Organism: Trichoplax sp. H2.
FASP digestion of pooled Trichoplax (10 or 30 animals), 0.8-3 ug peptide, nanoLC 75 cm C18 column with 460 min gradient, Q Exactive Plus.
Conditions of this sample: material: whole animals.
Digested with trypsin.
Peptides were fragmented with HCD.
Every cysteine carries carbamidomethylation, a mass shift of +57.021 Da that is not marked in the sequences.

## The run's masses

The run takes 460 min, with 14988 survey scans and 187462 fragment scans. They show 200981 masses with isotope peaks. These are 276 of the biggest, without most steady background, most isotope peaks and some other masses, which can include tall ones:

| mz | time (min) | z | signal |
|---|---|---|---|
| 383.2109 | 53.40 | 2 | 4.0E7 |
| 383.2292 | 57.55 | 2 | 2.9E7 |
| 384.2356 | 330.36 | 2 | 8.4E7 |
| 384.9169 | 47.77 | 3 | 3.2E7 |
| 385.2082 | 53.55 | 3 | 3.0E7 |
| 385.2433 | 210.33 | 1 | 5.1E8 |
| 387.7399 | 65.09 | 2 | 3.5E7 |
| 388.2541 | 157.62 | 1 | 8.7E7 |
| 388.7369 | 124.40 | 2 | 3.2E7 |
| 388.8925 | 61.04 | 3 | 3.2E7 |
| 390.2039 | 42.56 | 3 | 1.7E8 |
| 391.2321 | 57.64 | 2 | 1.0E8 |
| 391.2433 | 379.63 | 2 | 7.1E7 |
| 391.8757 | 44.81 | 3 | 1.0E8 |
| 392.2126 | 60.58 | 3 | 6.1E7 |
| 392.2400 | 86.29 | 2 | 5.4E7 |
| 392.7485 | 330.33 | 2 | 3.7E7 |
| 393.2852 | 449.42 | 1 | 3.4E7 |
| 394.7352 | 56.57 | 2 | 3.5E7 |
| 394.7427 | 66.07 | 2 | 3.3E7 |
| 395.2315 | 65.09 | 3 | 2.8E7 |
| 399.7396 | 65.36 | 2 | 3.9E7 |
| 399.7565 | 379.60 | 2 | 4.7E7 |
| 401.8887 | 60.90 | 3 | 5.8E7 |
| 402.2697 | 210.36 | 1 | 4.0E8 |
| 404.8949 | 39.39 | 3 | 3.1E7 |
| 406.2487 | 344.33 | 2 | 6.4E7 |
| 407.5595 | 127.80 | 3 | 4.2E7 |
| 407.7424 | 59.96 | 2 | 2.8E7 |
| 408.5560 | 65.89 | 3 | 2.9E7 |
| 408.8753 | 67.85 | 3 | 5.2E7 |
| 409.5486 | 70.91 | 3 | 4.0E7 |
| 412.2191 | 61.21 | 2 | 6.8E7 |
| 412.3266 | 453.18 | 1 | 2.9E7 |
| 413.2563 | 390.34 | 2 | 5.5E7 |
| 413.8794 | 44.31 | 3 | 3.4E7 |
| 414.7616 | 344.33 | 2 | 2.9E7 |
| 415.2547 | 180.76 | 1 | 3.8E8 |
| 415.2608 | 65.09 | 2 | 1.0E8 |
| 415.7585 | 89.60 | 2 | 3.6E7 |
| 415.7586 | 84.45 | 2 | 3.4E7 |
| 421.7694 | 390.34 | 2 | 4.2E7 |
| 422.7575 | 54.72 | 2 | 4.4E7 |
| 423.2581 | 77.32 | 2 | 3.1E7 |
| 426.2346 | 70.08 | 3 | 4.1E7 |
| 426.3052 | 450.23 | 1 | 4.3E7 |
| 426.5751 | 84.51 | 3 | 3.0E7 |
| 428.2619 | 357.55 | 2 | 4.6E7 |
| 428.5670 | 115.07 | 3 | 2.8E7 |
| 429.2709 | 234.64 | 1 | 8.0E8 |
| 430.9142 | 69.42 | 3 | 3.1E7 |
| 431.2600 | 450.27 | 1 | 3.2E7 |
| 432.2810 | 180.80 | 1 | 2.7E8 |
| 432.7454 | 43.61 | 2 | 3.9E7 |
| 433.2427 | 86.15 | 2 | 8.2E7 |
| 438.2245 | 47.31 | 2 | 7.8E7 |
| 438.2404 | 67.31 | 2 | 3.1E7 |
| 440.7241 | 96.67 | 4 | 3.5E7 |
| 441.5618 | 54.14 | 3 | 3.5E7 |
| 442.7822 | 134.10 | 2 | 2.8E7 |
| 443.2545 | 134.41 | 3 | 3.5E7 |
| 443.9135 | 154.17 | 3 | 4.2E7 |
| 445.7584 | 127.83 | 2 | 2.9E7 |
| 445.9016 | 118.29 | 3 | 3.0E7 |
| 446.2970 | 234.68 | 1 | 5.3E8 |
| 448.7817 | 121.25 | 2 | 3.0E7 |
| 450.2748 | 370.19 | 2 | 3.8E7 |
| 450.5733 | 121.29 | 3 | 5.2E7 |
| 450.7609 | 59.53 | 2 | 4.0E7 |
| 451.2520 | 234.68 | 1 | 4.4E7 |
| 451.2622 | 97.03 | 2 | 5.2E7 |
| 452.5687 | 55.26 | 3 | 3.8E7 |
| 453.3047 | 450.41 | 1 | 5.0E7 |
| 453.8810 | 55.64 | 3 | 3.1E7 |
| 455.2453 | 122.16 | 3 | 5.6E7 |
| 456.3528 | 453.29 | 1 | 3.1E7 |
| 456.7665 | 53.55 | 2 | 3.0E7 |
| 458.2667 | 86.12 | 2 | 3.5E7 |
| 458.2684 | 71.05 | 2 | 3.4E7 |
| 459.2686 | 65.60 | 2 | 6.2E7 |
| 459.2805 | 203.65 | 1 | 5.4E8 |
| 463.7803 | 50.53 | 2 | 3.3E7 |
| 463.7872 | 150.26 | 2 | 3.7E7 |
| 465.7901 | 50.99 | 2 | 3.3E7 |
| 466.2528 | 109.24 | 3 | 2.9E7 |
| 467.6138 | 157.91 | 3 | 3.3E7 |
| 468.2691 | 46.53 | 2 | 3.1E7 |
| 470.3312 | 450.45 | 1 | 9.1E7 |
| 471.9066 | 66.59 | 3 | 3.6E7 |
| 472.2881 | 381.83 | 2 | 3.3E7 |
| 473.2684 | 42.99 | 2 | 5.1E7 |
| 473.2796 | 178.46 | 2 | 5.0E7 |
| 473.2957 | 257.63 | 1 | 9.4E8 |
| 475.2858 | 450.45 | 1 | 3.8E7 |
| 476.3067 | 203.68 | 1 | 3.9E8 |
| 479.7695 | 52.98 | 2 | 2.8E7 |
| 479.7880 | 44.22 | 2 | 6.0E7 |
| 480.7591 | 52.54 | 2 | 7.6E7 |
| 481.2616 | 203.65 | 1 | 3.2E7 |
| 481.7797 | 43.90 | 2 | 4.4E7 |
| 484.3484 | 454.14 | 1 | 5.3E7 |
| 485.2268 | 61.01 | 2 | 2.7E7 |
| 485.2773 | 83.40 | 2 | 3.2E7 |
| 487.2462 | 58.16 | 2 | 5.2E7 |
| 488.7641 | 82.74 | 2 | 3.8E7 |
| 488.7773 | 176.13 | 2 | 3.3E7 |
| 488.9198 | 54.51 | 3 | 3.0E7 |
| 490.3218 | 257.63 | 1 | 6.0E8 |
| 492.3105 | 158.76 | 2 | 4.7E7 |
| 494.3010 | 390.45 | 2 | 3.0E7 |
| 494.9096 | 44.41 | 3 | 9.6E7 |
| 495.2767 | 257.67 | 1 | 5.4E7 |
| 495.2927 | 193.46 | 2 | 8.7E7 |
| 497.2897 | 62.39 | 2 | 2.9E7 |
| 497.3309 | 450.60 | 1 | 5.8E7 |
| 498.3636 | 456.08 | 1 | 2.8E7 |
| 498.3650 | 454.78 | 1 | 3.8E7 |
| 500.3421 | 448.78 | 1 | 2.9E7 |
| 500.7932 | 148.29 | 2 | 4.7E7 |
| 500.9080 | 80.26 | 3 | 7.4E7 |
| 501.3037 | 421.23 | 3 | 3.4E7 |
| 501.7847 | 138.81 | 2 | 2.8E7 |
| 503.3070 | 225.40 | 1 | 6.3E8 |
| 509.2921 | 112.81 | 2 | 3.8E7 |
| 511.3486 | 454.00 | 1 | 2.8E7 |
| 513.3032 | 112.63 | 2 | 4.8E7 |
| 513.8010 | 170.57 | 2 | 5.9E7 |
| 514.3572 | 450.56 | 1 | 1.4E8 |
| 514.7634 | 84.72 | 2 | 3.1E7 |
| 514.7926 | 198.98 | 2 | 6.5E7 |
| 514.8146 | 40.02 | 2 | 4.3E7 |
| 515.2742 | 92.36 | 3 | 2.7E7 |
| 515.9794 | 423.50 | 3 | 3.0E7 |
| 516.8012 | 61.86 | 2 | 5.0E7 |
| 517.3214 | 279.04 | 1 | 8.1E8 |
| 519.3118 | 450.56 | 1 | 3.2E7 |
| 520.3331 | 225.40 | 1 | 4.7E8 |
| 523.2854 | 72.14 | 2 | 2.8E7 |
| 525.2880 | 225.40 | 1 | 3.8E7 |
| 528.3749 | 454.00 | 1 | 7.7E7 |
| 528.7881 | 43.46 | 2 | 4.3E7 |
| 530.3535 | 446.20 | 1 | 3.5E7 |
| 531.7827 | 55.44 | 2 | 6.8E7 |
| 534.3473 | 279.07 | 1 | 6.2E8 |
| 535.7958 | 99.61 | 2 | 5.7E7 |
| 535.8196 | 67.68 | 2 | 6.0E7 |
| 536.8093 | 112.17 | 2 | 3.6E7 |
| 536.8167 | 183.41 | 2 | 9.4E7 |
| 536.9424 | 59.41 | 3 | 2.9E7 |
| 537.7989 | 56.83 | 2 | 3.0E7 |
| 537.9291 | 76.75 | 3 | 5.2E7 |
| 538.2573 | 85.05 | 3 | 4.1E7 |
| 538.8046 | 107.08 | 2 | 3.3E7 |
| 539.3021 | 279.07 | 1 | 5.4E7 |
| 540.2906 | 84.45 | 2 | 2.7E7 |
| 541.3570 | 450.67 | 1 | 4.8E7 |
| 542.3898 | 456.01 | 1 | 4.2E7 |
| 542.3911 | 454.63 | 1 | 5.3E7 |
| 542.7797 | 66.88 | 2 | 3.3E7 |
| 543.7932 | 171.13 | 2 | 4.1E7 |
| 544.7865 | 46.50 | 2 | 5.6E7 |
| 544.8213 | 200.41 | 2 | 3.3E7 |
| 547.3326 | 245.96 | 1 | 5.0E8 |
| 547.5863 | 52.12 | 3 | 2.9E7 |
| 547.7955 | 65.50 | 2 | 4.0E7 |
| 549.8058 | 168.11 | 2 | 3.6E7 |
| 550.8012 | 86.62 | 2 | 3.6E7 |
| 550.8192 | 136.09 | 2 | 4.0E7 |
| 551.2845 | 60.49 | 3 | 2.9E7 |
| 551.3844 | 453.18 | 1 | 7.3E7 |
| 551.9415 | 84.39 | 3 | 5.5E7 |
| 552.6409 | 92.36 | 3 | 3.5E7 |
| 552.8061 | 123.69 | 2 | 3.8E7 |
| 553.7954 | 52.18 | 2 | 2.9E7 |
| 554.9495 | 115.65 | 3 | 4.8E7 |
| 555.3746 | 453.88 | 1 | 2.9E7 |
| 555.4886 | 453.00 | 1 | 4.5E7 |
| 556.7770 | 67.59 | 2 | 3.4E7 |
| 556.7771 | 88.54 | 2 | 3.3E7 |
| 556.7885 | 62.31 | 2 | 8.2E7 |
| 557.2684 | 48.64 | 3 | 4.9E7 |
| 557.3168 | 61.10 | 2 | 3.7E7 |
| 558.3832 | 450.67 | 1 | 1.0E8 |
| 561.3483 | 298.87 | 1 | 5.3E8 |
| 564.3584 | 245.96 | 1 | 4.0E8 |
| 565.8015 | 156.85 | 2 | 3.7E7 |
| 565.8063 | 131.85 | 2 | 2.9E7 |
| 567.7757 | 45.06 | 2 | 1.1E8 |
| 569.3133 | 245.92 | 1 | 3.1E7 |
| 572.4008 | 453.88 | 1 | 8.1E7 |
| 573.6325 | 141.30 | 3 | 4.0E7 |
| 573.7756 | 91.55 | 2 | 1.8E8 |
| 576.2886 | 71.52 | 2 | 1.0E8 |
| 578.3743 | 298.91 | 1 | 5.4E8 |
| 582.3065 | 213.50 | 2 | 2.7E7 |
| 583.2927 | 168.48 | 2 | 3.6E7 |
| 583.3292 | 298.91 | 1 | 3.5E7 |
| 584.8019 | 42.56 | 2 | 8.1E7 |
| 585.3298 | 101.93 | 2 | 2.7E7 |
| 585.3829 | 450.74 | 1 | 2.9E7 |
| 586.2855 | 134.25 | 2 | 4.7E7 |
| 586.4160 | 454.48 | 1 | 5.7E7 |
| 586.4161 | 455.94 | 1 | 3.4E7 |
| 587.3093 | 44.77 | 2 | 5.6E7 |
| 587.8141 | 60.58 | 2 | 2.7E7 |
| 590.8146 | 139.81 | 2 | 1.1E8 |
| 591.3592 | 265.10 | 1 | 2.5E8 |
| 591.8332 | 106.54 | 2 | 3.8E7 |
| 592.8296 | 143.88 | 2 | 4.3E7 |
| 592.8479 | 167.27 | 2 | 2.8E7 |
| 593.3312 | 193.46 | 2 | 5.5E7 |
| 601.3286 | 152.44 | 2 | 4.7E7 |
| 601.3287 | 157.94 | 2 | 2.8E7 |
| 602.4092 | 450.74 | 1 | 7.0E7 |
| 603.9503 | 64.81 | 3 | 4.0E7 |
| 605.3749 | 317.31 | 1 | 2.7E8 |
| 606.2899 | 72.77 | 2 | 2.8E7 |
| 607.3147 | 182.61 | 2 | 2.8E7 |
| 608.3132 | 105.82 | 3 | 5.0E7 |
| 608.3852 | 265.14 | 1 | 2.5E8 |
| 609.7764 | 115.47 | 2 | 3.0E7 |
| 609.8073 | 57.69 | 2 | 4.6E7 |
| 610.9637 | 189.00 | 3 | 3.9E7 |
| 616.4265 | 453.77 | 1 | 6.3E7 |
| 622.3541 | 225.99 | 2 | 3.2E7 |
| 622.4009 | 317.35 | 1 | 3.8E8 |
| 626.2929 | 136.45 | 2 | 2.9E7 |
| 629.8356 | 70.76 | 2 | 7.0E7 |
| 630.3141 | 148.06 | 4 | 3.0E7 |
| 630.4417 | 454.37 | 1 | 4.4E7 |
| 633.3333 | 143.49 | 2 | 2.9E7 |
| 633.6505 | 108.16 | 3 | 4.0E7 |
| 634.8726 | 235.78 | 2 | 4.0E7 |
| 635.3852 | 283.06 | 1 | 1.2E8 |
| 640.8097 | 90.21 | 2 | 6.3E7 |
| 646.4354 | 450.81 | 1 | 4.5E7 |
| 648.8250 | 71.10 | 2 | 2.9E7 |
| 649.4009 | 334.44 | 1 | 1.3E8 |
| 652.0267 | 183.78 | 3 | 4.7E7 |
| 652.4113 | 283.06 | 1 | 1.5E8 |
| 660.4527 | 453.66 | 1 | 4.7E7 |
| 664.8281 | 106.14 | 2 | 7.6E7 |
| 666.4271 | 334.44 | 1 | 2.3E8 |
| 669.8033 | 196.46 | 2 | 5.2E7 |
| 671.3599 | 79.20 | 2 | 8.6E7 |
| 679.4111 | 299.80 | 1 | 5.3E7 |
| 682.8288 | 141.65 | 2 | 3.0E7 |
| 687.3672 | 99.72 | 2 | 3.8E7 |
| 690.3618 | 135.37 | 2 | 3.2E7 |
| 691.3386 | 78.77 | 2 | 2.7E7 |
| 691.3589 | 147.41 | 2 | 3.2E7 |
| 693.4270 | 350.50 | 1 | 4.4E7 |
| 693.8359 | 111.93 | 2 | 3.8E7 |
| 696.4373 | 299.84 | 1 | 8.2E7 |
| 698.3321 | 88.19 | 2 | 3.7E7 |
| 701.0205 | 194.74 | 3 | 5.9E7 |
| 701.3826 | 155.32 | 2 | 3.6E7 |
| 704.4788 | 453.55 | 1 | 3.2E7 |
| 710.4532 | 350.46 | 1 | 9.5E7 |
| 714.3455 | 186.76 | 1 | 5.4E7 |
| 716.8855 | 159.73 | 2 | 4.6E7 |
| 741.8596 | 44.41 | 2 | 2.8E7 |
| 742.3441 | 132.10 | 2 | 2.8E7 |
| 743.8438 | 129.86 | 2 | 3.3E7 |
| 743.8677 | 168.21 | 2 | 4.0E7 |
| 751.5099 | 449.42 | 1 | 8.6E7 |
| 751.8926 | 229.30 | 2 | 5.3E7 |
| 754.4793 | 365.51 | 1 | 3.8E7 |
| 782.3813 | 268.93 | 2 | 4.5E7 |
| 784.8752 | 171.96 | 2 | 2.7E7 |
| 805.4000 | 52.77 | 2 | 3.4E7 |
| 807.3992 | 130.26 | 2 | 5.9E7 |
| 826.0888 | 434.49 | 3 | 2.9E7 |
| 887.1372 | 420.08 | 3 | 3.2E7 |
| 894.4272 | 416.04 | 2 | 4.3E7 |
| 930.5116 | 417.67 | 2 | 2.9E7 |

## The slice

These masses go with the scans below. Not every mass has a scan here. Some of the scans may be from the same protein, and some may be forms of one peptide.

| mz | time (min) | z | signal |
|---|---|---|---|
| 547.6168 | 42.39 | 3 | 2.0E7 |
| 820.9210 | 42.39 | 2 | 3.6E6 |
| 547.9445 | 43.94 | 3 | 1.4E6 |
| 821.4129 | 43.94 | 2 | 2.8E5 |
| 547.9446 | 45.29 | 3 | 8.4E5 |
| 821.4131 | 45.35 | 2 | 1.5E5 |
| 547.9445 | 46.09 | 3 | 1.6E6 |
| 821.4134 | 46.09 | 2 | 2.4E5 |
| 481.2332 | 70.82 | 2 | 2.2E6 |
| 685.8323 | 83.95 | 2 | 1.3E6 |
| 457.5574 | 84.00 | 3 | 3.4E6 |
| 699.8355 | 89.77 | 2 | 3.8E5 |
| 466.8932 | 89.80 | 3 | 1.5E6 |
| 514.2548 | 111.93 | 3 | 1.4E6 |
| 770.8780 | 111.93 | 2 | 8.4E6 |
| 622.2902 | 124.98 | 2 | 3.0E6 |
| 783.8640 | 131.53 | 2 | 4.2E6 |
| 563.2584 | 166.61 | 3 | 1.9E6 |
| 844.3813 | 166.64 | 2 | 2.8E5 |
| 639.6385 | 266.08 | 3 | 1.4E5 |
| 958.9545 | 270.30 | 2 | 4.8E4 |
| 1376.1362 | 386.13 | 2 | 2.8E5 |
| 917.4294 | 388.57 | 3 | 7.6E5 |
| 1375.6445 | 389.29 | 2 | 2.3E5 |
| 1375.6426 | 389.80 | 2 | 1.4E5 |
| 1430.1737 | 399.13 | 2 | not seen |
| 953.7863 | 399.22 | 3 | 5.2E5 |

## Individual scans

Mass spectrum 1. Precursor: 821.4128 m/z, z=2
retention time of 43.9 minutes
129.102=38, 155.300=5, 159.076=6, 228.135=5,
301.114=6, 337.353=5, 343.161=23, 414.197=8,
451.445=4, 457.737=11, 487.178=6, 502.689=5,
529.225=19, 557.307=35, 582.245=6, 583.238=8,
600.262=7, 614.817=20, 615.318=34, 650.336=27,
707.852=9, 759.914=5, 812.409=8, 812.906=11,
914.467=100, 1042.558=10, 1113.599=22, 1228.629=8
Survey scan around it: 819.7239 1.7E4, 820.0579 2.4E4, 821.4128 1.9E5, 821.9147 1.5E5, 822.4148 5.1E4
Rank 1: INDAN[Deamidated]AKPTTPSQQR, confident
Protein: RRM domain-containing protein (TRIADDRAFT_57615, B3RZY1, Trichoplax adhaerens)
Interpreted peaks: 914.467 y8; 557.307 y10++; 615.318 y5; 650.336 y12++; 343.161 b3; 1113.599 y10; 614.817 y11++; 529.225 b5; 457.737 y8++; 812.906 precursor-NH3++; 1042.558 y9; 707.852 y13++; 414.197 b4; 812.409 precursor-H2O++; 1228.629 y11; 583.238 b6-NH3; 600.262 b6; 301.114 internal NDA; 582.245 b6-H2O; 228.135 b2

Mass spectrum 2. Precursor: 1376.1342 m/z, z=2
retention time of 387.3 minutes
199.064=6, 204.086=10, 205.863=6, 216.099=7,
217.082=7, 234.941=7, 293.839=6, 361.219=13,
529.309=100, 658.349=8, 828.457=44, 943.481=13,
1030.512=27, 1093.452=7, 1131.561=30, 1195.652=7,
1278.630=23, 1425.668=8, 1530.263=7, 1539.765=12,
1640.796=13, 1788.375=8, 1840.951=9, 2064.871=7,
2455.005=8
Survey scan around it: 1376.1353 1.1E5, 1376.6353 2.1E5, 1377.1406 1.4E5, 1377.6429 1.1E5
Rank 1: ISYDTDTDSLTNFFTSN[Deamidated]GLEPASVR, fairly confident
Protein: RRM domain-containing protein (TRIADDRAFT_57615, B3RZY1, Trichoplax adhaerens)
Interpreted peaks: 529.309 y5; 828.457 y8; 1131.561 y11; 1030.512 y10; 1278.630 y12; 1640.796 y15; 943.481 y9; 361.219 y3; 658.349 y6; 217.082 internal DT; 216.099 internal TN

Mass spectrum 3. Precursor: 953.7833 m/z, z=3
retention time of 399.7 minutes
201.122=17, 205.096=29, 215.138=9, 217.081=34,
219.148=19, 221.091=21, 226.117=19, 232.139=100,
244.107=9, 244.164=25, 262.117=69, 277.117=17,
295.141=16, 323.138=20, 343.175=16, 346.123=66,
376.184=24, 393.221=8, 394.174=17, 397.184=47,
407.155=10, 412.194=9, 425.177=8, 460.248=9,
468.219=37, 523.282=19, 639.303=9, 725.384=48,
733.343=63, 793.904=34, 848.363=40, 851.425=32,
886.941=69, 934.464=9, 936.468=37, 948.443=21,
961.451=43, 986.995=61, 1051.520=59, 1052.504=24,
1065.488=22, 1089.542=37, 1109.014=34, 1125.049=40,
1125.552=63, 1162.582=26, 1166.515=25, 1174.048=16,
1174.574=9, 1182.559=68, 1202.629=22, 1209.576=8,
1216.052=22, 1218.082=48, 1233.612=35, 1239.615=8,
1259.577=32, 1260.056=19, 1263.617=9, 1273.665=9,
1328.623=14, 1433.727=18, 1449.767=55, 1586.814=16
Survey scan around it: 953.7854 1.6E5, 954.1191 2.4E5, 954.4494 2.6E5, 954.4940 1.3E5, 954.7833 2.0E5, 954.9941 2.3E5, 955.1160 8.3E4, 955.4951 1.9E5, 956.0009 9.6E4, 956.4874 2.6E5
Rank 1: GFGYADFETVADAQNAIKLDGSELDGR, confident
Protein: RRM domain-containing protein (TRIADDRAFT_57615, B3RZY1, Trichoplax adhaerens)
Interpreted peaks: 232.139 y2; 262.117 b3; 886.941 y17++; 1182.559 y22++; 1125.552 y21++ isotope; 733.343 y7; 986.995 y19++; 1051.520 y20++; 1218.082 y23++; 397.184 a4; 961.451 y9; 1125.049 y21++; 848.363 y8; 936.468 y18++; 1089.542 y10; 217.081 internal SE; 793.904 y15++; 851.425 y16++; 205.096 b2; 1202.629 y11; 221.091 internal GY; 201.122 internal TV; 277.117 internal FE; 1174.048 y22-NH3++; 1586.814 y15; 407.155 internal GYAD; 460.248 y4; 1273.665 y12; 244.107 b3-H2O; 1209.576 y23-NH3++; 425.177 b4

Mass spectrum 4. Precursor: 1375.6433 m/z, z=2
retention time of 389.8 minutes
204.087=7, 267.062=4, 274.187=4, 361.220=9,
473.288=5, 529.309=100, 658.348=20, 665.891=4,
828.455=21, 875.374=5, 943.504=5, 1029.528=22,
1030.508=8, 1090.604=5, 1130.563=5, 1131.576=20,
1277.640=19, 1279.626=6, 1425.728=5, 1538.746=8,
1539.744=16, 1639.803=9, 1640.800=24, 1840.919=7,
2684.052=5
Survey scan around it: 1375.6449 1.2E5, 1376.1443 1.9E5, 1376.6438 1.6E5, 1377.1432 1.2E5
Relative to scan 2, the neutral mass is about 0.98 Da lighter. Shared peaks include that scan's y3, y5, y6 and y8. Moved by the same mass: scan 2's y10 to 1029.528, y11 to 1130.563, y12 to 1277.640, y15 to 1639.803.
Rank 1: ISYDTDTDSLTNFFTSNGLEPASVR, fairly confident
Protein: RRM domain-containing protein (TRIADDRAFT_57615, B3RZY1, Trichoplax adhaerens)
Interpreted peaks: 529.309 y5; 1029.528 y10; 828.455 y8; 658.348 y6; 1277.640 y12; 1639.803 y15; 361.220 y3; 1538.746 y14; 1130.563 y11; 274.187 y2

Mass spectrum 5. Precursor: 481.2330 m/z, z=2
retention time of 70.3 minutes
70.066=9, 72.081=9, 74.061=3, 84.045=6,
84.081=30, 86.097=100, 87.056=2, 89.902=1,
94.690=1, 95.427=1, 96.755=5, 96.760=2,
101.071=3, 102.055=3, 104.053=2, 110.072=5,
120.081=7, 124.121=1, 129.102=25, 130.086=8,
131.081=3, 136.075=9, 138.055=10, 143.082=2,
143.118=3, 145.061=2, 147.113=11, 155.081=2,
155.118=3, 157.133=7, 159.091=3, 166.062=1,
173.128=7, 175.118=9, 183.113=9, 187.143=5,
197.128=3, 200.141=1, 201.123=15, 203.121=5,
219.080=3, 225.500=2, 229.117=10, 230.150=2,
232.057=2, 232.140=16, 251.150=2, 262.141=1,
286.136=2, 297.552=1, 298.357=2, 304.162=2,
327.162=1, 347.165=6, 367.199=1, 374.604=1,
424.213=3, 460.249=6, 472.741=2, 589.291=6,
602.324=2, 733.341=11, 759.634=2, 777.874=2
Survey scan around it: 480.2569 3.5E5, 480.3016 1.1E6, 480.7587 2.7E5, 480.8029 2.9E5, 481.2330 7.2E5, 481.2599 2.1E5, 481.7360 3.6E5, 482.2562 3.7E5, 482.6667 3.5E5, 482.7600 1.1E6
Compared with scan 3, the neutral mass is about 1897.88 Da lighter. The peaks in common include that scan's y2, y4 and y7.
Rank 1: LDGSELDGR, confident
Protein: RRM domain-containing protein (TRIADDRAFT_57615, B3RZY1, Trichoplax adhaerens)
Interpreted peaks: 86.097 L/I immonium; 232.140 y2; 201.123 a2; 733.341 y7; 229.117 b2; 175.118 y1; 460.249 y4; 84.045 E-H2O immonium; 589.291 y5; 347.165 y3; 102.055 E immonium; 145.061 internal GS; 286.136 b3

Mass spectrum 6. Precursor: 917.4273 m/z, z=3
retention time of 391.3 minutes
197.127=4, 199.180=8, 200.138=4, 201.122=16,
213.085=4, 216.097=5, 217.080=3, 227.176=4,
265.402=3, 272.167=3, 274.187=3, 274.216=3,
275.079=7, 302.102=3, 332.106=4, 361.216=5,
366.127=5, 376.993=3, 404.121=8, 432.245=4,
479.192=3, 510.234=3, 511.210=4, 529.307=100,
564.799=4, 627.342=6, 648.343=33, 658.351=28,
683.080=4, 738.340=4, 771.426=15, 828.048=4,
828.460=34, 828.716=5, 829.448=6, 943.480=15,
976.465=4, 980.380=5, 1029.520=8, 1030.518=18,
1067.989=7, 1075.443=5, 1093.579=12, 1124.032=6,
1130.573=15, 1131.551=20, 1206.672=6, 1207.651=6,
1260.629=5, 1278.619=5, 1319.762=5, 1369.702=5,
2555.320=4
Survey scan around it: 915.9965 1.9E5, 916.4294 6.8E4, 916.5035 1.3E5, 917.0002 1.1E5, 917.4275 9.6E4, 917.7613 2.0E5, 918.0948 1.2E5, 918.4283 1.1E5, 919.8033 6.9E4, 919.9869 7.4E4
The same neutral mass as scan 4, at another charge, but 2 min later. Shared peaks include scan 4's y2, y3, y5, y6, y8, y10 and y11.
Rank 1: ISYDTDTDSLTNFFTSNGLEPASVR, fairly confident
Protein: RRM domain-containing protein (TRIADDRAFT_57615, B3RZY1, Trichoplax adhaerens)
Interpreted peaks: 529.307 y5; 828.460 y8; 658.351 y6; 201.122 b2; 1130.573 y11; 771.426 y7; 1029.520 y10; 216.097 internal TN; 980.380 b9-H2O; 366.127 internal SYD; 1260.629 y12-NH3; 361.216 y3; 332.106 internal DTD; 510.234 internal TNFF; 274.187 y2; 217.080 internal DT

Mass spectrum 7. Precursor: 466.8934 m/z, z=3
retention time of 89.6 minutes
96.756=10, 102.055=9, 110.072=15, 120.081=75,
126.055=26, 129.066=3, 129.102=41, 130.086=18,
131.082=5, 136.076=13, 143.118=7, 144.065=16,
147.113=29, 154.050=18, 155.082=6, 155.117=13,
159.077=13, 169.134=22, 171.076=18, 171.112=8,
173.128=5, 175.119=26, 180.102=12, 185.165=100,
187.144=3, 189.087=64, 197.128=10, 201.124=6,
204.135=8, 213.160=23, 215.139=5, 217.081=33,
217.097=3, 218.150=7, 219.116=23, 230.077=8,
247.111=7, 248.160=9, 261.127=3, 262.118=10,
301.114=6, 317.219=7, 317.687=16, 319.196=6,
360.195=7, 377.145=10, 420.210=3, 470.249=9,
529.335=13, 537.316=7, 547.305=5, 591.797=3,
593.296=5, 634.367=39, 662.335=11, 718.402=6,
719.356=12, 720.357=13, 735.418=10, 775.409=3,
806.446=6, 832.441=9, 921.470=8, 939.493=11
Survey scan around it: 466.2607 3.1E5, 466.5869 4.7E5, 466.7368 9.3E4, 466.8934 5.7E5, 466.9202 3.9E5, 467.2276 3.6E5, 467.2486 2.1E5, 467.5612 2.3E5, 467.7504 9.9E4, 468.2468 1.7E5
Rank 1: SEFNDATPSFKR, confident
Protein: RRM domain-containing protein (TRIADDRAFT_57615, B3RZY1, Trichoplax adhaerens)
Interpreted peaks: 120.081 F immonium; 189.087 a2; 634.367 y5; 217.081 b2; 175.119 y1; 317.687 y5++; 377.145 internal FND; 735.418 y6; 102.055 E immonium; 921.470 y8; 537.316 y4; 806.446 y7; 301.114 internal NDA; 591.797 y10++
Further peaks fit a co-eluting peptide: VIM[Oxidation]VTGDHPITAK, charge 3, m/z 466.59; its peaks: 147.113 y1; 213.160 b2; 218.150 y2; 319.196 y3; 360.195 b3; 529.335 y5; 939.493 y9

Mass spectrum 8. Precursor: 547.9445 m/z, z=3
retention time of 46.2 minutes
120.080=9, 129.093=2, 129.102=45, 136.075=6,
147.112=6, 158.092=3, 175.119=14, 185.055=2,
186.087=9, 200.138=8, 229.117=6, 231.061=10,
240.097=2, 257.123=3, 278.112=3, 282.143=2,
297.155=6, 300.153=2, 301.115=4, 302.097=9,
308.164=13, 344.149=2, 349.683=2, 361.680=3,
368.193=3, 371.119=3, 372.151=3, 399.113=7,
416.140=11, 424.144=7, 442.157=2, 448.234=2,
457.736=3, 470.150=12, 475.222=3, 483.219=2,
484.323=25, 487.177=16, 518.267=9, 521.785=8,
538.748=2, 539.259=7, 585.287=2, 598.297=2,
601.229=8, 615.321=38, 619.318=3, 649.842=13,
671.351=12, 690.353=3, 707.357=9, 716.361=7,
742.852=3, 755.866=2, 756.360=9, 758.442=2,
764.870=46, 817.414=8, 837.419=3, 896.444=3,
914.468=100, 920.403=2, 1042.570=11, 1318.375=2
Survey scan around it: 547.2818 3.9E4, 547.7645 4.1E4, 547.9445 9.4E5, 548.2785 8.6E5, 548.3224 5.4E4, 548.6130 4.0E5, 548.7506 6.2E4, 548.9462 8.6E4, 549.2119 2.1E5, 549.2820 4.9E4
Same neutral mass as scan 1, in a different charge state, but 2 min later. A modification may sit on another residue here, which would move the fragments between the two sites. Recurring here: that scan's y5, y8, y8++ and y9.
Rank 1: IN[Deamidated]DANAKPTTPSQQR, confident
Protein: RRM domain-containing protein (TRIADDRAFT_57615, B3RZY1, Trichoplax adhaerens)
Interpreted peaks: 914.468 y8; 764.870 y14++; 615.321 y5; 175.119 y1; 308.164 y5++; 649.842 y12++; 416.140 internal N[Deamidated]DAN; 1042.570 y9; 231.061 internal N[Deamidated]D; 707.357 y13++; 302.097 internal N[Deamidated]DA; 756.360 y14-NH3++; 186.087 internal AN; 518.267 y4; 200.138 internal AK; 521.785 y9++; 817.414 y7; 716.361 y6; 229.117 b2; 301.115 internal DAN; 372.151 internal DANA; 457.736 y8++; 257.123 internal QQ; 158.092 y1-NH3; 598.297 y5-NH3; 344.149 b3; 755.866 y14-H2O++; 282.143 internal PTT-H2O; 300.153 internal PTT; 349.683 y6-H2O++

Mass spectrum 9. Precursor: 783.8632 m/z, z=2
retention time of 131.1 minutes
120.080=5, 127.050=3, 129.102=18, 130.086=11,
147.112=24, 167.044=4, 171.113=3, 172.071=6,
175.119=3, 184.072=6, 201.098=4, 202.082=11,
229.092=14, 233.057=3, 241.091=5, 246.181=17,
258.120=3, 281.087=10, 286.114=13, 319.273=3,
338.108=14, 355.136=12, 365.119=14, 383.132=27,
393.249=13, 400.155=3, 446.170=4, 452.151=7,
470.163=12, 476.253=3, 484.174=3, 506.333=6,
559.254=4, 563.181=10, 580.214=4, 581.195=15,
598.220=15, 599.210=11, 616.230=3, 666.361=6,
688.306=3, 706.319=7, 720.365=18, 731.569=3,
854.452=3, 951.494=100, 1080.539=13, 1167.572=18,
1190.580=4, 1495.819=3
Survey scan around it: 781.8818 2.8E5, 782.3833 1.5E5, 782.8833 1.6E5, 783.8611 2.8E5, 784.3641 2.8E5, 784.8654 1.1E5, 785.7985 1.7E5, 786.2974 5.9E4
Rank 1: GGGGGNSEPSTCLFVK, confident
Protein: RRM domain-containing protein (TRIADDRAFT_57615, B3RZY1, Trichoplax adhaerens)
Interpreted peaks: 951.494 y8; 383.132 b6-NH3; 147.112 y1; 1167.572 y10; 129.102 y1-H2O; 246.181 y2; 598.220 b8-H2O; 229.092 b4; 1080.539 y9; 393.249 y3; 286.114 b5; 470.163 b7-NH3; 130.086 y1-NH3; 202.082 internal NS; 599.210 b8-NH3; 706.319 internal PSTCLF; 172.071 b3; 666.361 y5; 506.333 y4; 184.072 internal NS-H2O; 120.080 F immonium; 446.170 internal PSTC; 201.098 a4; 559.254 internal PSTCL; 616.230 b8; 476.253 y8++; 400.155 b6; 258.120 a5

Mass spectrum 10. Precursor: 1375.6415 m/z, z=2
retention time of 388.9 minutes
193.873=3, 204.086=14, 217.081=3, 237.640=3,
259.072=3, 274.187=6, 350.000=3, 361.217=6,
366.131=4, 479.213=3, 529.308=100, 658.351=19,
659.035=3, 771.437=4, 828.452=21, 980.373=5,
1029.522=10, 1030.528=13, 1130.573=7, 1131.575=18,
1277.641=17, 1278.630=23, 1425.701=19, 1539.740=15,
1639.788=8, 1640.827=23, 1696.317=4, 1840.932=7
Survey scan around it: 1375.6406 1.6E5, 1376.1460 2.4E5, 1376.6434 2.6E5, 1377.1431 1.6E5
Same precursor as scan 4. The peaks in common include that scan's y3, y5, y6, y8, y10, y11, y12 and y15.
Rank 1: ISYDTDTDSLTNFFTSNGLEPASVR, fairly confident
Protein: RRM domain-containing protein (TRIADDRAFT_57615, B3RZY1, Trichoplax adhaerens)
Interpreted peaks: 529.308 y5; 828.452 y8; 658.351 y6; 1277.641 y12; 1029.522 y10; 1639.788 y15; 1130.573 y11; 361.217 y3; 274.187 y2; 980.373 b9-H2O; 771.437 y7; 217.081 internal DT; 479.213 b4

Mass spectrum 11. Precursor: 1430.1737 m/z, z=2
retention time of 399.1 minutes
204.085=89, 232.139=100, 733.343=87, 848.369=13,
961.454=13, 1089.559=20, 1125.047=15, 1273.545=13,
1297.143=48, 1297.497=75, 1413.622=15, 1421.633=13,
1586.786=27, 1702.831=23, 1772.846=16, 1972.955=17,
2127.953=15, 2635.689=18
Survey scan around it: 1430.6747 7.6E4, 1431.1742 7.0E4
The same neutral mass as scan 3, in a different charge state. Shared peaks include scan 3's y2, y7, y8, y9, y10, y15 and y21++.
Rank 1: GFGYADFETVADAQNAIKLDGSELDGR, fairly confident
Protein: RRM domain-containing protein (TRIADDRAFT_57615, B3RZY1, Trichoplax adhaerens)
Interpreted peaks: 232.139 y2; 733.343 y7; 1586.786 y15; 1089.559 y10; 1972.955 y19; 1772.846 y17; 1125.047 y21++; 1421.633 precursor-NH3++; 848.369 y8; 1273.545 b12; 961.454 y9

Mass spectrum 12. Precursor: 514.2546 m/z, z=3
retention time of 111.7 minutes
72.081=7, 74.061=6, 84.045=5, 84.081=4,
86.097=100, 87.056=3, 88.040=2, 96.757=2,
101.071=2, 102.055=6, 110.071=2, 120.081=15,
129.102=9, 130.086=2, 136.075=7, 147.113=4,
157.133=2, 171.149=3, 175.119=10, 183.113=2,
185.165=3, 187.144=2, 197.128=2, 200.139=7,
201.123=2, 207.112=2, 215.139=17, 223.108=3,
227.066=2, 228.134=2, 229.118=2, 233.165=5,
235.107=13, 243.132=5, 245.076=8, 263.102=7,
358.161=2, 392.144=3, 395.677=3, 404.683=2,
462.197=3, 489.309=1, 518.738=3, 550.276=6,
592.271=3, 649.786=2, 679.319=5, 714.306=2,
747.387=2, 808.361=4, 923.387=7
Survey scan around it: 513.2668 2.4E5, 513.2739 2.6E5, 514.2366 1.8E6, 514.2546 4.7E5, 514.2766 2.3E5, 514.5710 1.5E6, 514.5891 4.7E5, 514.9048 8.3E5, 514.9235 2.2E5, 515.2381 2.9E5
Rank 1: NLSYNTTEETLQK, fairly confident
Protein: RRM domain-containing protein (TRIADDRAFT_57615, B3RZY1, Trichoplax adhaerens)
Interpreted peaks: 86.097 L/I immonium; 215.139 internal TL; 129.102 y1-H2O; 200.139 a2; 136.075 Y immonium; 102.055 E immonium; 74.061 y1++; 84.045 E-H2O immonium; 84.081 K-NH3 immonium; 147.113 y1; 87.056 a1; 592.271 b5; 228.134 b2; 183.113 internal LS-H2O; 130.086 y1-NH3; 101.071 Q immonium; 201.123 internal LS; 197.128 internal TL-H2O; 187.144 internal TL-CO; 747.387 y6
Further peaks fit a co-eluting peptide: IEDFIDEESCKR, charge 3, m/z 514.24; its peaks: 175.119 y1; 243.132 b2; 358.161 b3; 550.276 y4; 679.319 y5; 808.361 y6; 923.387 y7

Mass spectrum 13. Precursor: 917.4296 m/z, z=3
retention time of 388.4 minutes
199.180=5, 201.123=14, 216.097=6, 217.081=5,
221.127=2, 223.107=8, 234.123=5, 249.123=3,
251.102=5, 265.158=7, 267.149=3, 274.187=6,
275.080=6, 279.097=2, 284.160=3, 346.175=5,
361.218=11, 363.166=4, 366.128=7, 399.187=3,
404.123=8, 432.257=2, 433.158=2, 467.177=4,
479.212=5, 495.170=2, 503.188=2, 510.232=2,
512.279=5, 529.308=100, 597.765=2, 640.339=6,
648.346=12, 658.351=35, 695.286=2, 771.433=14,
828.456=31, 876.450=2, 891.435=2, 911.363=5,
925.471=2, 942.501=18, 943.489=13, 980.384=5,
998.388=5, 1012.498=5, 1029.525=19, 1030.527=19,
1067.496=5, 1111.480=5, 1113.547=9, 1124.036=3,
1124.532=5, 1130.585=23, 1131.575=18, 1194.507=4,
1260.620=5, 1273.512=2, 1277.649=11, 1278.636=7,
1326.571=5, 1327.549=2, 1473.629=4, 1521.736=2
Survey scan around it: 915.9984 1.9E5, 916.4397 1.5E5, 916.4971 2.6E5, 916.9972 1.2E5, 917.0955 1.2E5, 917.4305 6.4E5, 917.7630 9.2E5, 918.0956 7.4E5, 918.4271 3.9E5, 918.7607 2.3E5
Same neutral mass as scan 10, in a different charge state. The peaks in common include that scan's y3, y5, y6, y7, y8, y10, y11 and y12.
Rank 1: ISYDTDTDSLTNFFTSNGLEPASVR, confident
Protein: RRM domain-containing protein (TRIADDRAFT_57615, B3RZY1, Trichoplax adhaerens)
Interpreted peaks: 529.308 y5; 658.351 y6; 828.456 y8; 1130.585 y11; 1030.527 y10 isotope; 1029.525 y10; 942.501 y9; 771.433 y7; 201.123 b2; 361.218 y3; 1277.649 y12; 1113.547 y11-NH3; 223.107 internal SY-CO; 366.128 internal SYD; 265.158 y5++; 216.097 internal TN; 640.339 y6-H2O; 274.187 y2; 479.212 b4; 217.081 internal DT; 998.388 b9; 1111.480 b10; 911.363 b8; 980.384 b9-H2O; 512.279 y5-NH3; 346.175 b3-H2O; 1012.498 y10-NH3; 1326.571 b12; 1260.620 y12-NH3; 251.102 internal SY; 1473.629 b13; 467.177 internal SYDT; 363.166 internal TNF; 1194.507 b11-H2O; 249.123 internal FT; 495.170 internal YDTD; 221.127 internal FT-CO; 1521.736 y14-NH3; 432.257 y4; 279.097 internal YD; 510.232 internal TNFF; 925.471 y9-NH3; 433.158 internal DTDT; 695.286 b6

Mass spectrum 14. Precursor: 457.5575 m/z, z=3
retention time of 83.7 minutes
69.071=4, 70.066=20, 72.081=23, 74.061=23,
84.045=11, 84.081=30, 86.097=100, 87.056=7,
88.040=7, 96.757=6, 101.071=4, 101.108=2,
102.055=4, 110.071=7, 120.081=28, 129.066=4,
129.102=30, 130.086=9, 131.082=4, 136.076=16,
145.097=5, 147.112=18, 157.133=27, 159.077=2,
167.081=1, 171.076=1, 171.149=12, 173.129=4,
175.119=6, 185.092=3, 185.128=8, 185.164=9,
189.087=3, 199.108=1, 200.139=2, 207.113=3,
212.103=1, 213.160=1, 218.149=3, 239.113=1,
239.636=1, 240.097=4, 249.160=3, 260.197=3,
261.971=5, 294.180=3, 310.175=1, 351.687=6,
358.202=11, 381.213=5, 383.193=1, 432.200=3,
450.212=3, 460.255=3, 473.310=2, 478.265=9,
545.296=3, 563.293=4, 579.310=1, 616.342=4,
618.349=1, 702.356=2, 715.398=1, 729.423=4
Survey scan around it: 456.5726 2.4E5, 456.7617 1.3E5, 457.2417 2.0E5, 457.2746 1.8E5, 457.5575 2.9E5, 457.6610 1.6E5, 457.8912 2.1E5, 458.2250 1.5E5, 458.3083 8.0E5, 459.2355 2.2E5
Rank 1: KSEFNDATPSFK, confident
Protein: RRM domain-containing protein (TRIADDRAFT_57615, B3RZY1, Trichoplax adhaerens)
Interpreted peaks: 84.081 K-NH3 immonium; 129.102 y1-H2O; 120.081 F immonium; 74.061 y1++; 70.066 P immonium; 147.112 y1; 84.045 E-H2O immonium; 130.086 y1-NH3; 478.265 y4; 88.040 D immonium; 87.056 N immonium; 381.213 y3; 102.055 E immonium; 294.180 y2; 460.255 y4-H2O; 101.108 a1; 579.310 y5; 239.636 y4++; 383.193 y7++; 199.108 b2-NH3

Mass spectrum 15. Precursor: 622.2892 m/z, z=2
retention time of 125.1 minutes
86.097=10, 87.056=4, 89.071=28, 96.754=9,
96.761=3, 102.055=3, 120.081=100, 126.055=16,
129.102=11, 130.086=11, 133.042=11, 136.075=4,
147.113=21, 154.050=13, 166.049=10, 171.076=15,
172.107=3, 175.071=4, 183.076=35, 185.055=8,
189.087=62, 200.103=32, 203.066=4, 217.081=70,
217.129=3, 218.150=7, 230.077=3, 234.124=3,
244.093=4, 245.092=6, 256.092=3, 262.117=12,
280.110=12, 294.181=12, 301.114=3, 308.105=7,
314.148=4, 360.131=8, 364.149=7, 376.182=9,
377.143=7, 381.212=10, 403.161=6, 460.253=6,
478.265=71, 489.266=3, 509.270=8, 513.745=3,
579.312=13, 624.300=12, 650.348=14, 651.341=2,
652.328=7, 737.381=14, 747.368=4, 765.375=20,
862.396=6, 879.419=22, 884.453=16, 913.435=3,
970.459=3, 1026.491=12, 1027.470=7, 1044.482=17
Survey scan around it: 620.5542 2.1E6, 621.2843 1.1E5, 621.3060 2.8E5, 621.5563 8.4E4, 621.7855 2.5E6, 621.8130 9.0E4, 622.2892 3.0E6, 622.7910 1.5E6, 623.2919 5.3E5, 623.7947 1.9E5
Rank 1: SEFNDATPSFK via the M+1 peak, confident
Protein: RRM domain-containing protein (TRIADDRAFT_57615, B3RZY1, Trichoplax adhaerens)
Interpreted peaks: 120.081 F immonium; 478.265 y4; 217.081 b2; 189.087 a2; 879.419 y8; 147.113 y1; 765.375 y7; 650.348 y6; 579.312 y5; 1026.491 y9; 262.117 internal FN; 294.181 y2; 129.102 y1-H2O; 130.086 y1-NH3; 381.212 y3; 364.149 b3; 377.143 internal FND; 460.253 y4-H2O; 862.396 y8-NH3; 87.056 N immonium; 747.368 y7-H2O; 301.114 internal NDA; 102.055 E immonium; 234.124 internal FN-CO; 513.745 y9++; 230.077 internal ND

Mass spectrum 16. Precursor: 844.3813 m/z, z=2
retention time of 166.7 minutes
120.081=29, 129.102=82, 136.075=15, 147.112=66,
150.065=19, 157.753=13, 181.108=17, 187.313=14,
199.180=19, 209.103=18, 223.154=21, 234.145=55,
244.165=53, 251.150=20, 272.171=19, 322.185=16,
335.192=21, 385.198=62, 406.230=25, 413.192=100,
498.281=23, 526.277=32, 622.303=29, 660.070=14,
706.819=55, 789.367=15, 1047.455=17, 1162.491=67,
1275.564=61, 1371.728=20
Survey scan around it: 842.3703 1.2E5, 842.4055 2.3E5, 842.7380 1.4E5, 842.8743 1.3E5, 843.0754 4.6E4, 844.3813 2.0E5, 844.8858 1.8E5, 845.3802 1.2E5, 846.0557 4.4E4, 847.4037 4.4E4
Rank 1: GFAHIDFYDSEATSK, confident
Protein: RRM domain-containing protein (TRIADDRAFT_57615, B3RZY1, Trichoplax adhaerens)
Interpreted peaks: 413.192 b4; 129.102 y1-H2O; 1162.491 y10; 147.112 y1; 385.198 a4; 1275.564 y11; 234.145 y2; 706.819 y12++; 526.277 b5; 622.303 y6; 120.081 F immonium; 406.230 y4; 498.281 a5; 335.192 y3; 223.154 internal HI-CO; 251.150 internal HI; 209.103 internal AH; 1047.455 y9; 181.108 internal AH-CO; 322.185 internal AHI; 136.075 Y immonium

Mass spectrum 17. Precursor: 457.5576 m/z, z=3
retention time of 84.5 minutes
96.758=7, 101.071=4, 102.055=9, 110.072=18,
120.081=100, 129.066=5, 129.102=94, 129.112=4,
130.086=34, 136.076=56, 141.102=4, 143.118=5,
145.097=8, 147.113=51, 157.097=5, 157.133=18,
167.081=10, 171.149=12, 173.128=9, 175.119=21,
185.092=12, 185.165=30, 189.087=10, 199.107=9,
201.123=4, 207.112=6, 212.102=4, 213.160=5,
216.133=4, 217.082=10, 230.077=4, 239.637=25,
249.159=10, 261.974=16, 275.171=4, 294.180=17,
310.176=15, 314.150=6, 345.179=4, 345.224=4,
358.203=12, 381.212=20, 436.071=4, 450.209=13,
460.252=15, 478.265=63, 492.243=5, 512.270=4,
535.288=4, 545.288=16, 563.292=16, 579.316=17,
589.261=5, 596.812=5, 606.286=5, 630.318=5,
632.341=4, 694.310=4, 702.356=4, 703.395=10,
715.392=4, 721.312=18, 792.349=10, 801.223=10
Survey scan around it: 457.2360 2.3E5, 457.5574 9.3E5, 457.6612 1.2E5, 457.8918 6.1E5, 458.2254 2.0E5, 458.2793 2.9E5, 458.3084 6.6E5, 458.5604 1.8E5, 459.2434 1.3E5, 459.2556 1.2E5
Same precursor as scan 14. The peaks in common include that scan's y1, y2, y3, y4, y4++ and y5.
Rank 1: KSEFNDATPSFK, confident
Protein: RRM domain-containing protein (TRIADDRAFT_57615, B3RZY1, Trichoplax adhaerens)
Interpreted peaks: 120.081 F immonium; 129.102 y1-H2O; 478.265 y4; 147.113 y1; 130.086 y1-NH3; 239.637 y4++; 381.212 y3; 721.312 b6; 579.316 y5; 294.180 y2; 460.252 y4-H2O; 185.092 internal PS; 217.082 internal SE; 167.081 internal PS-H2O; 189.087 internal SE-CO; 792.349 b7; 199.107 b2-NH3; 102.055 E immonium; 589.261 b5-NH3; 157.097 internal PS-CO; 606.286 b5; 492.243 b4; 345.179 b3; 632.341 y6-H2O; 216.133 b2; 230.077 internal ND

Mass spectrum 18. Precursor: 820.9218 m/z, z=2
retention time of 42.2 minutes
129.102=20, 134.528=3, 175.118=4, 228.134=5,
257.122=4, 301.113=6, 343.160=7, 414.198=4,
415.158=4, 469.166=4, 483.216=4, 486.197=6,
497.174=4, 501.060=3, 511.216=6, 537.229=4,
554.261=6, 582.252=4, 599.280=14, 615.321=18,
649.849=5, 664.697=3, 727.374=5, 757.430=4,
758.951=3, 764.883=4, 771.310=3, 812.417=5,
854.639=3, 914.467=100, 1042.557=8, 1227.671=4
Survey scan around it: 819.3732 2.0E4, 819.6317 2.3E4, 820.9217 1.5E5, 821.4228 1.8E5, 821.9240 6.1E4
Compared with scan 1, the neutral mass is about 0.98 Da lighter. Shared peaks include that scan's b2, b3, b4, y5, y8 and y9. Moved by the same mass, divided by the ion's charge: scan 1's b6 to 599.280, y12++ to 649.849.
Rank 1: INDANAKPTTPSQQR, confident
Protein: RRM domain-containing protein (TRIADDRAFT_57615, B3RZY1, Trichoplax adhaerens)
Interpreted peaks: 914.467 y8; 615.321 y5; 599.280 b6; 1042.557 y9; 343.160 b3; 511.216 b5-NH3; 301.113 internal NDA; 649.849 y12++; 727.374 b7; 228.134 b2; 582.252 b6-NH3; 415.158 internal NDAN; 414.198 b4; 257.122 internal QQ; 175.118 y1

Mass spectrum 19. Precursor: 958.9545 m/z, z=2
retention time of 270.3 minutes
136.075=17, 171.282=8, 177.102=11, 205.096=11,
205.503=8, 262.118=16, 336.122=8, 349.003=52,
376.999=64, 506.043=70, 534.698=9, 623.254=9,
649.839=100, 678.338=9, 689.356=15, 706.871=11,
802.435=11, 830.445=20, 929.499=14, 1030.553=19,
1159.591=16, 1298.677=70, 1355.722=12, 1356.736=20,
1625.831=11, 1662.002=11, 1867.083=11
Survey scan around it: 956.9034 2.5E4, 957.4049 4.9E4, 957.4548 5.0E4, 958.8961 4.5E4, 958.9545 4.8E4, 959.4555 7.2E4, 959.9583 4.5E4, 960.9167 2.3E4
Rank 1: GFGYADFETVADAQNAIK, fairly confident
Protein: RRM domain-containing protein (TRIADDRAFT_57615, B3RZY1, Trichoplax adhaerens)
Interpreted peaks: 1030.553 y10; 136.075 Y immonium; 1159.591 y11; 262.118 b3; 929.499 y9; 177.102 a2; 205.096 b2

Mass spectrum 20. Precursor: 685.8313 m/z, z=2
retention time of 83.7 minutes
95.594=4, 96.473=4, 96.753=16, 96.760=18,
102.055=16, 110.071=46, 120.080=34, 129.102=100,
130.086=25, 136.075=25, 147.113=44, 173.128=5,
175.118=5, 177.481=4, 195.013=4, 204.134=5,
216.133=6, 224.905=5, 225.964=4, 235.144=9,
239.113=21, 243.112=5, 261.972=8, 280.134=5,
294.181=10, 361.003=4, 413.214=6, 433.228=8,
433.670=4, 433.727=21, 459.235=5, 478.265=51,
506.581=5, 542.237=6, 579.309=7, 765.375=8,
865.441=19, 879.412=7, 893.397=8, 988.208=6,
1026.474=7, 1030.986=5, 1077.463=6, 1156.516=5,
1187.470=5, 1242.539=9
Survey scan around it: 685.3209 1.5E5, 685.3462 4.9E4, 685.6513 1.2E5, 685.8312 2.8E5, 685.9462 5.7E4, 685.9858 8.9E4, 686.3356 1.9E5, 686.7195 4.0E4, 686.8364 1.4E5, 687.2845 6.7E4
Same neutral mass as scan 14, in a different charge state and at about the same time. Recurring here: that scan's y1, y2, y4 and y5.
Rank 1: KSEFNDATPSFK, confident
Protein: RRM domain-containing protein (TRIADDRAFT_57615, B3RZY1, Trichoplax adhaerens)
Interpreted peaks: 129.102 y1-H2O; 478.265 y4; 147.113 y1; 120.080 F immonium; 130.086 y1-NH3; 102.055 E immonium; 294.181 y2; 893.397 b8; 765.375 y7; 579.309 y5; 879.412 y8; 1026.474 y9; 216.133 b2

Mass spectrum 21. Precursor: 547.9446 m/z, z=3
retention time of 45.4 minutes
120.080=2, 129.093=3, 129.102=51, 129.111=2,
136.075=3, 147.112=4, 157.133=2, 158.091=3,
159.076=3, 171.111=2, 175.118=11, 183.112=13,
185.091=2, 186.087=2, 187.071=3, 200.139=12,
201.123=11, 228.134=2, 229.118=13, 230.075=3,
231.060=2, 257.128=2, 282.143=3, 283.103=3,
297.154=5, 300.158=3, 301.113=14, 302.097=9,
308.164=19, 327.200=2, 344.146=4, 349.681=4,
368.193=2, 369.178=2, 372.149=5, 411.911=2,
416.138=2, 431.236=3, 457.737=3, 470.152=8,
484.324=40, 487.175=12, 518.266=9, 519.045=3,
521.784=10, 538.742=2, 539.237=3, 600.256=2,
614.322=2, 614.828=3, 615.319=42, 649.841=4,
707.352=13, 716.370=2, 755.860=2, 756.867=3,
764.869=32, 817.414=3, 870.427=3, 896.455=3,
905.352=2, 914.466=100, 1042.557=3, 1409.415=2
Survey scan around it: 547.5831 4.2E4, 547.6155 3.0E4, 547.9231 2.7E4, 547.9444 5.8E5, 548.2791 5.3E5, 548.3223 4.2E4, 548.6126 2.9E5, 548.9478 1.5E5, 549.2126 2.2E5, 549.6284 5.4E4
The same precursor as scan 8. Recurring here: that scan's y7, y8, y8++, y9, y9++, y12++, y13++ and y14++.
Rank 1: IN[Deamidated]DANAKPTTPSQQR, confident
Protein: RRM domain-containing protein (TRIADDRAFT_57615, B3RZY1, Trichoplax adhaerens)
Interpreted peaks: 914.466 y8; 615.319 y5; 764.869 y14++; 308.164 y5++; 301.113 internal DAN; 229.118 b2; 707.352 y13++; 200.139 internal AK; 175.118 y1; 201.123 a2; 521.784 y9++; 518.266 y4; 302.097 internal N[Deamidated]DA; 372.149 internal DANA; 649.841 y12++; 344.146 b3; 349.681 y6-H2O++; 817.414 y7; 896.455 y8-H2O; 158.091 y1-NH3; 431.236 y3; 614.828 y11++ isotope; 1042.557 y9; 457.737 y8++; 187.071 internal DA; 159.076 internal DA-CO; 416.138 internal N[Deamidated]DAN; 600.256 b6; 129.111 R immonium; 755.860 y14-H2O++; 716.370 y6; 185.091 internal PS; 614.322 y11++; 327.200 internal KPT; 186.087 internal AN; 231.060 internal N[Deamidated]D

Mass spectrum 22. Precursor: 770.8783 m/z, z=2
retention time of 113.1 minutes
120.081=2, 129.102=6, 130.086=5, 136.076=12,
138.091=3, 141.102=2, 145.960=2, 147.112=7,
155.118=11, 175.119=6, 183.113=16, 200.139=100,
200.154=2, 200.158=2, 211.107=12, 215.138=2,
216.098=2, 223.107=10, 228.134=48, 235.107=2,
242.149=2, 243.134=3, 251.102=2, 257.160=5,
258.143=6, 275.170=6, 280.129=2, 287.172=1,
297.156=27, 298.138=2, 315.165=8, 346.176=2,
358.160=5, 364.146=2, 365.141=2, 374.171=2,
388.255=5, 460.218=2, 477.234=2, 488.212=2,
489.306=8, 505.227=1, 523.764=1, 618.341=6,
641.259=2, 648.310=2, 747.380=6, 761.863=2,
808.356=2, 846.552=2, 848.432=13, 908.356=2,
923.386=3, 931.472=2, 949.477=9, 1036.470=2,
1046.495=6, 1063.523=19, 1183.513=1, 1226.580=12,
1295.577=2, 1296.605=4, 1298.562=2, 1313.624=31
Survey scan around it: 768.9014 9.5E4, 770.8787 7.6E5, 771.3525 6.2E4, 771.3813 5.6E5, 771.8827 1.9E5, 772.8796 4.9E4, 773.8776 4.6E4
Same neutral mass as scan 12, at another charge. Recurring here: scan 12's b2, y1 and y6.
Rank 1: NLSYNTTEETLQK, confident
Protein: RRM domain-containing protein (TRIADDRAFT_57615, B3RZY1, Trichoplax adhaerens)
Interpreted peaks: 200.139 a2; 228.134 b2; 1313.624 y11; 297.156 b3-H2O; 1063.523 y9; 848.432 y7; 1226.580 y10; 211.107 b2-NH3; 136.076 Y immonium; 223.107 internal SY-CO; 949.477 y8; 489.306 y4; 315.165 b3; 147.112 y1; 747.380 y6; 129.102 y1-H2O; 275.170 y2; 258.143 y2-NH3; 618.341 y5; 1046.495 y9-NH3; 257.160 y2-H2O; 388.255 y3; 130.086 y1-NH3; 1296.605 y11-NH3; 251.102 internal SY; 242.149 internal LQ; 365.141 internal SYN; 298.138 b3-NH3; 648.310 y11-H2O++; 215.138 internal TL; 761.863 precursor-H2O++; 931.472 y8-H2O; 460.218 b4-H2O; 216.098 internal NT; 287.172 a3

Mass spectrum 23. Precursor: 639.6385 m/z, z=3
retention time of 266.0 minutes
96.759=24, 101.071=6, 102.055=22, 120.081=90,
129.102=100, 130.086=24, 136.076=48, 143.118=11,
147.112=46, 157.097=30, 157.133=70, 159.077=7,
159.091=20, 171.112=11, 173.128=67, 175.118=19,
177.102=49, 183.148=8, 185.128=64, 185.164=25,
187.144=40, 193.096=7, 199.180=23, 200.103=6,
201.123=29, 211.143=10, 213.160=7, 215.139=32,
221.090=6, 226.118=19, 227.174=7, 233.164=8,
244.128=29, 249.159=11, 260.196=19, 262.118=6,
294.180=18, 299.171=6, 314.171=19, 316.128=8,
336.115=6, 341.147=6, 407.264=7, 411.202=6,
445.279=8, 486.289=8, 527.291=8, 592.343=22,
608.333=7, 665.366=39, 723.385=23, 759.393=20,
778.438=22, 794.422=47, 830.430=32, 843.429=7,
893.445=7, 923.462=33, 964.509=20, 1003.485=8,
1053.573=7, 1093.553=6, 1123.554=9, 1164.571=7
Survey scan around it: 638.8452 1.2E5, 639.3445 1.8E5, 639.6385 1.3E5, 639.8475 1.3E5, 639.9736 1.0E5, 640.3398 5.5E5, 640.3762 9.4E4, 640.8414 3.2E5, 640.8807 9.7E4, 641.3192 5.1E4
Relative to scan 3, the neutral mass is about 942.43 Da lighter. The peaks in common include scan 3's b3. Shifted by that mass: that scan's y10 to 147.112 (y1 here), y11 to 260.196 (y2 here).
Rank 1: GFGYADFETVADAQNAIK, fairly confident
Protein: RRM domain-containing protein (TRIADDRAFT_57615, B3RZY1, Trichoplax adhaerens)
Interpreted peaks: 129.102 y1-H2O; 120.081 F immonium; 177.102 a2; 136.076 Y immonium; 147.112 y1; 830.430 y8; 130.086 y1-NH3; 102.055 E immonium; 759.393 y7; 314.171 y6-NH3++; 260.196 y2; 445.279 y4; 101.071 Q immonium; 262.118 b3; 299.171 internal NAI
Further peaks fit a co-eluting peptide: GVSLEAMGQLFK, charge 2, m/z 640.34; its peaks: 157.097 b2; 244.128 b3; 294.180 y2; 407.264 y3; 592.343 y5; 723.385 y6; 794.422 y7; 923.462 y8

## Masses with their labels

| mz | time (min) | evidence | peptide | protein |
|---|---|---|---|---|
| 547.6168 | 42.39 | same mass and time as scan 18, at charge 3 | INDANAKPTTPSQQR | RRM domain-containing protein (B3RZY1) |
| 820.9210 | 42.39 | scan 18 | INDANAKPTTPSQQR | RRM domain-containing protein (B3RZY1) |
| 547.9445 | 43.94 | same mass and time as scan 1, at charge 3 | INDAN[Deamidated]AKPTTPSQQR | RRM domain-containing protein (B3RZY1) |
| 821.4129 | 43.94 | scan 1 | INDAN[Deamidated]AKPTTPSQQR | RRM domain-containing protein (B3RZY1) |
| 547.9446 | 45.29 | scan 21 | IN[Deamidated]DANAKPTTPSQQR | RRM domain-containing protein (B3RZY1) |
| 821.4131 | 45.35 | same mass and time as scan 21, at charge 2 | IN[Deamidated]DANAKPTTPSQQR | RRM domain-containing protein (B3RZY1) |
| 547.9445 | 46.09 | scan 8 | IN[Deamidated]DANAKPTTPSQQR | RRM domain-containing protein (B3RZY1) |
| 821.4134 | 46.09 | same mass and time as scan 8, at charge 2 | IN[Deamidated]DANAKPTTPSQQR | RRM domain-containing protein (B3RZY1) |
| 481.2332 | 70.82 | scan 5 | LDGSELDGR | RRM domain-containing protein (B3RZY1) |
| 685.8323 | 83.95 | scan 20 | KSEFNDATPSFK | RRM domain-containing protein (B3RZY1) |
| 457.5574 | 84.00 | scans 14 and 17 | KSEFNDATPSFK | RRM domain-containing protein (B3RZY1) |
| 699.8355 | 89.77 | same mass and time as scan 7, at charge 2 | SEFNDATPSFKR | RRM domain-containing protein (B3RZY1) |
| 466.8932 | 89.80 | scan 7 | SEFNDATPSFKR | RRM domain-containing protein (B3RZY1) |
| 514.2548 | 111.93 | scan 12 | NLSYNTTEETLQK | RRM domain-containing protein (B3RZY1) |
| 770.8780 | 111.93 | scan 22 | NLSYNTTEETLQK | RRM domain-containing protein (B3RZY1) |
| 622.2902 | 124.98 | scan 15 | SEFNDATPSFK via the M+1 peak | RRM domain-containing protein (B3RZY1) |
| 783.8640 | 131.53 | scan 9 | GGGGGNSEPSTCLFVK | RRM domain-containing protein (B3RZY1) |
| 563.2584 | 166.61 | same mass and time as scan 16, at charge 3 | GFAHIDFYDSEATSK | RRM domain-containing protein (B3RZY1) |
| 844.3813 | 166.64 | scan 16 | GFAHIDFYDSEATSK | RRM domain-containing protein (B3RZY1) |
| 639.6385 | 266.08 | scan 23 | GFGYADFETVADAQNAIK | RRM domain-containing protein (B3RZY1) |
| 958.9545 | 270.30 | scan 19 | GFGYADFETVADAQNAIK | RRM domain-containing protein (B3RZY1) |
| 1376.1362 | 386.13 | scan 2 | ISYDTDTDSLTNFFTSN[Deamidated]GLEPASVR | RRM domain-containing protein (B3RZY1) |
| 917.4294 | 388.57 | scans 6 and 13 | ISYDTDTDSLTNFFTSNGLEPASVR | RRM domain-containing protein (B3RZY1) |
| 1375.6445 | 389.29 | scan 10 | ISYDTDTDSLTNFFTSNGLEPASVR | RRM domain-containing protein (B3RZY1) |
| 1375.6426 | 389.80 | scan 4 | ISYDTDTDSLTNFFTSNGLEPASVR | RRM domain-containing protein (B3RZY1) |
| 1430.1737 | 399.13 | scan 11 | GFGYADFETVADAQNAIKLDGSELDGR | RRM domain-containing protein (B3RZY1) |
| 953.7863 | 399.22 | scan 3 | GFGYADFETVADAQNAIKLDGSELDGR | RRM domain-containing protein (B3RZY1) |

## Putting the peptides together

- Scans 1, 2, 3, 4, 5, 6, 7, 8, 9, 10, 11, 12, 13, 14, 15, 16, 17, 18, 19, 20, 21, 22 and 23: 11 peptides of RRM domain-containing protein (TRIADDRAFT_57615, B3RZY1, Trichoplax adhaerens). These scans cover residues 308-320, 338-362, 374-400, 404-418, 430-458 and 479-493 of its 575 residues.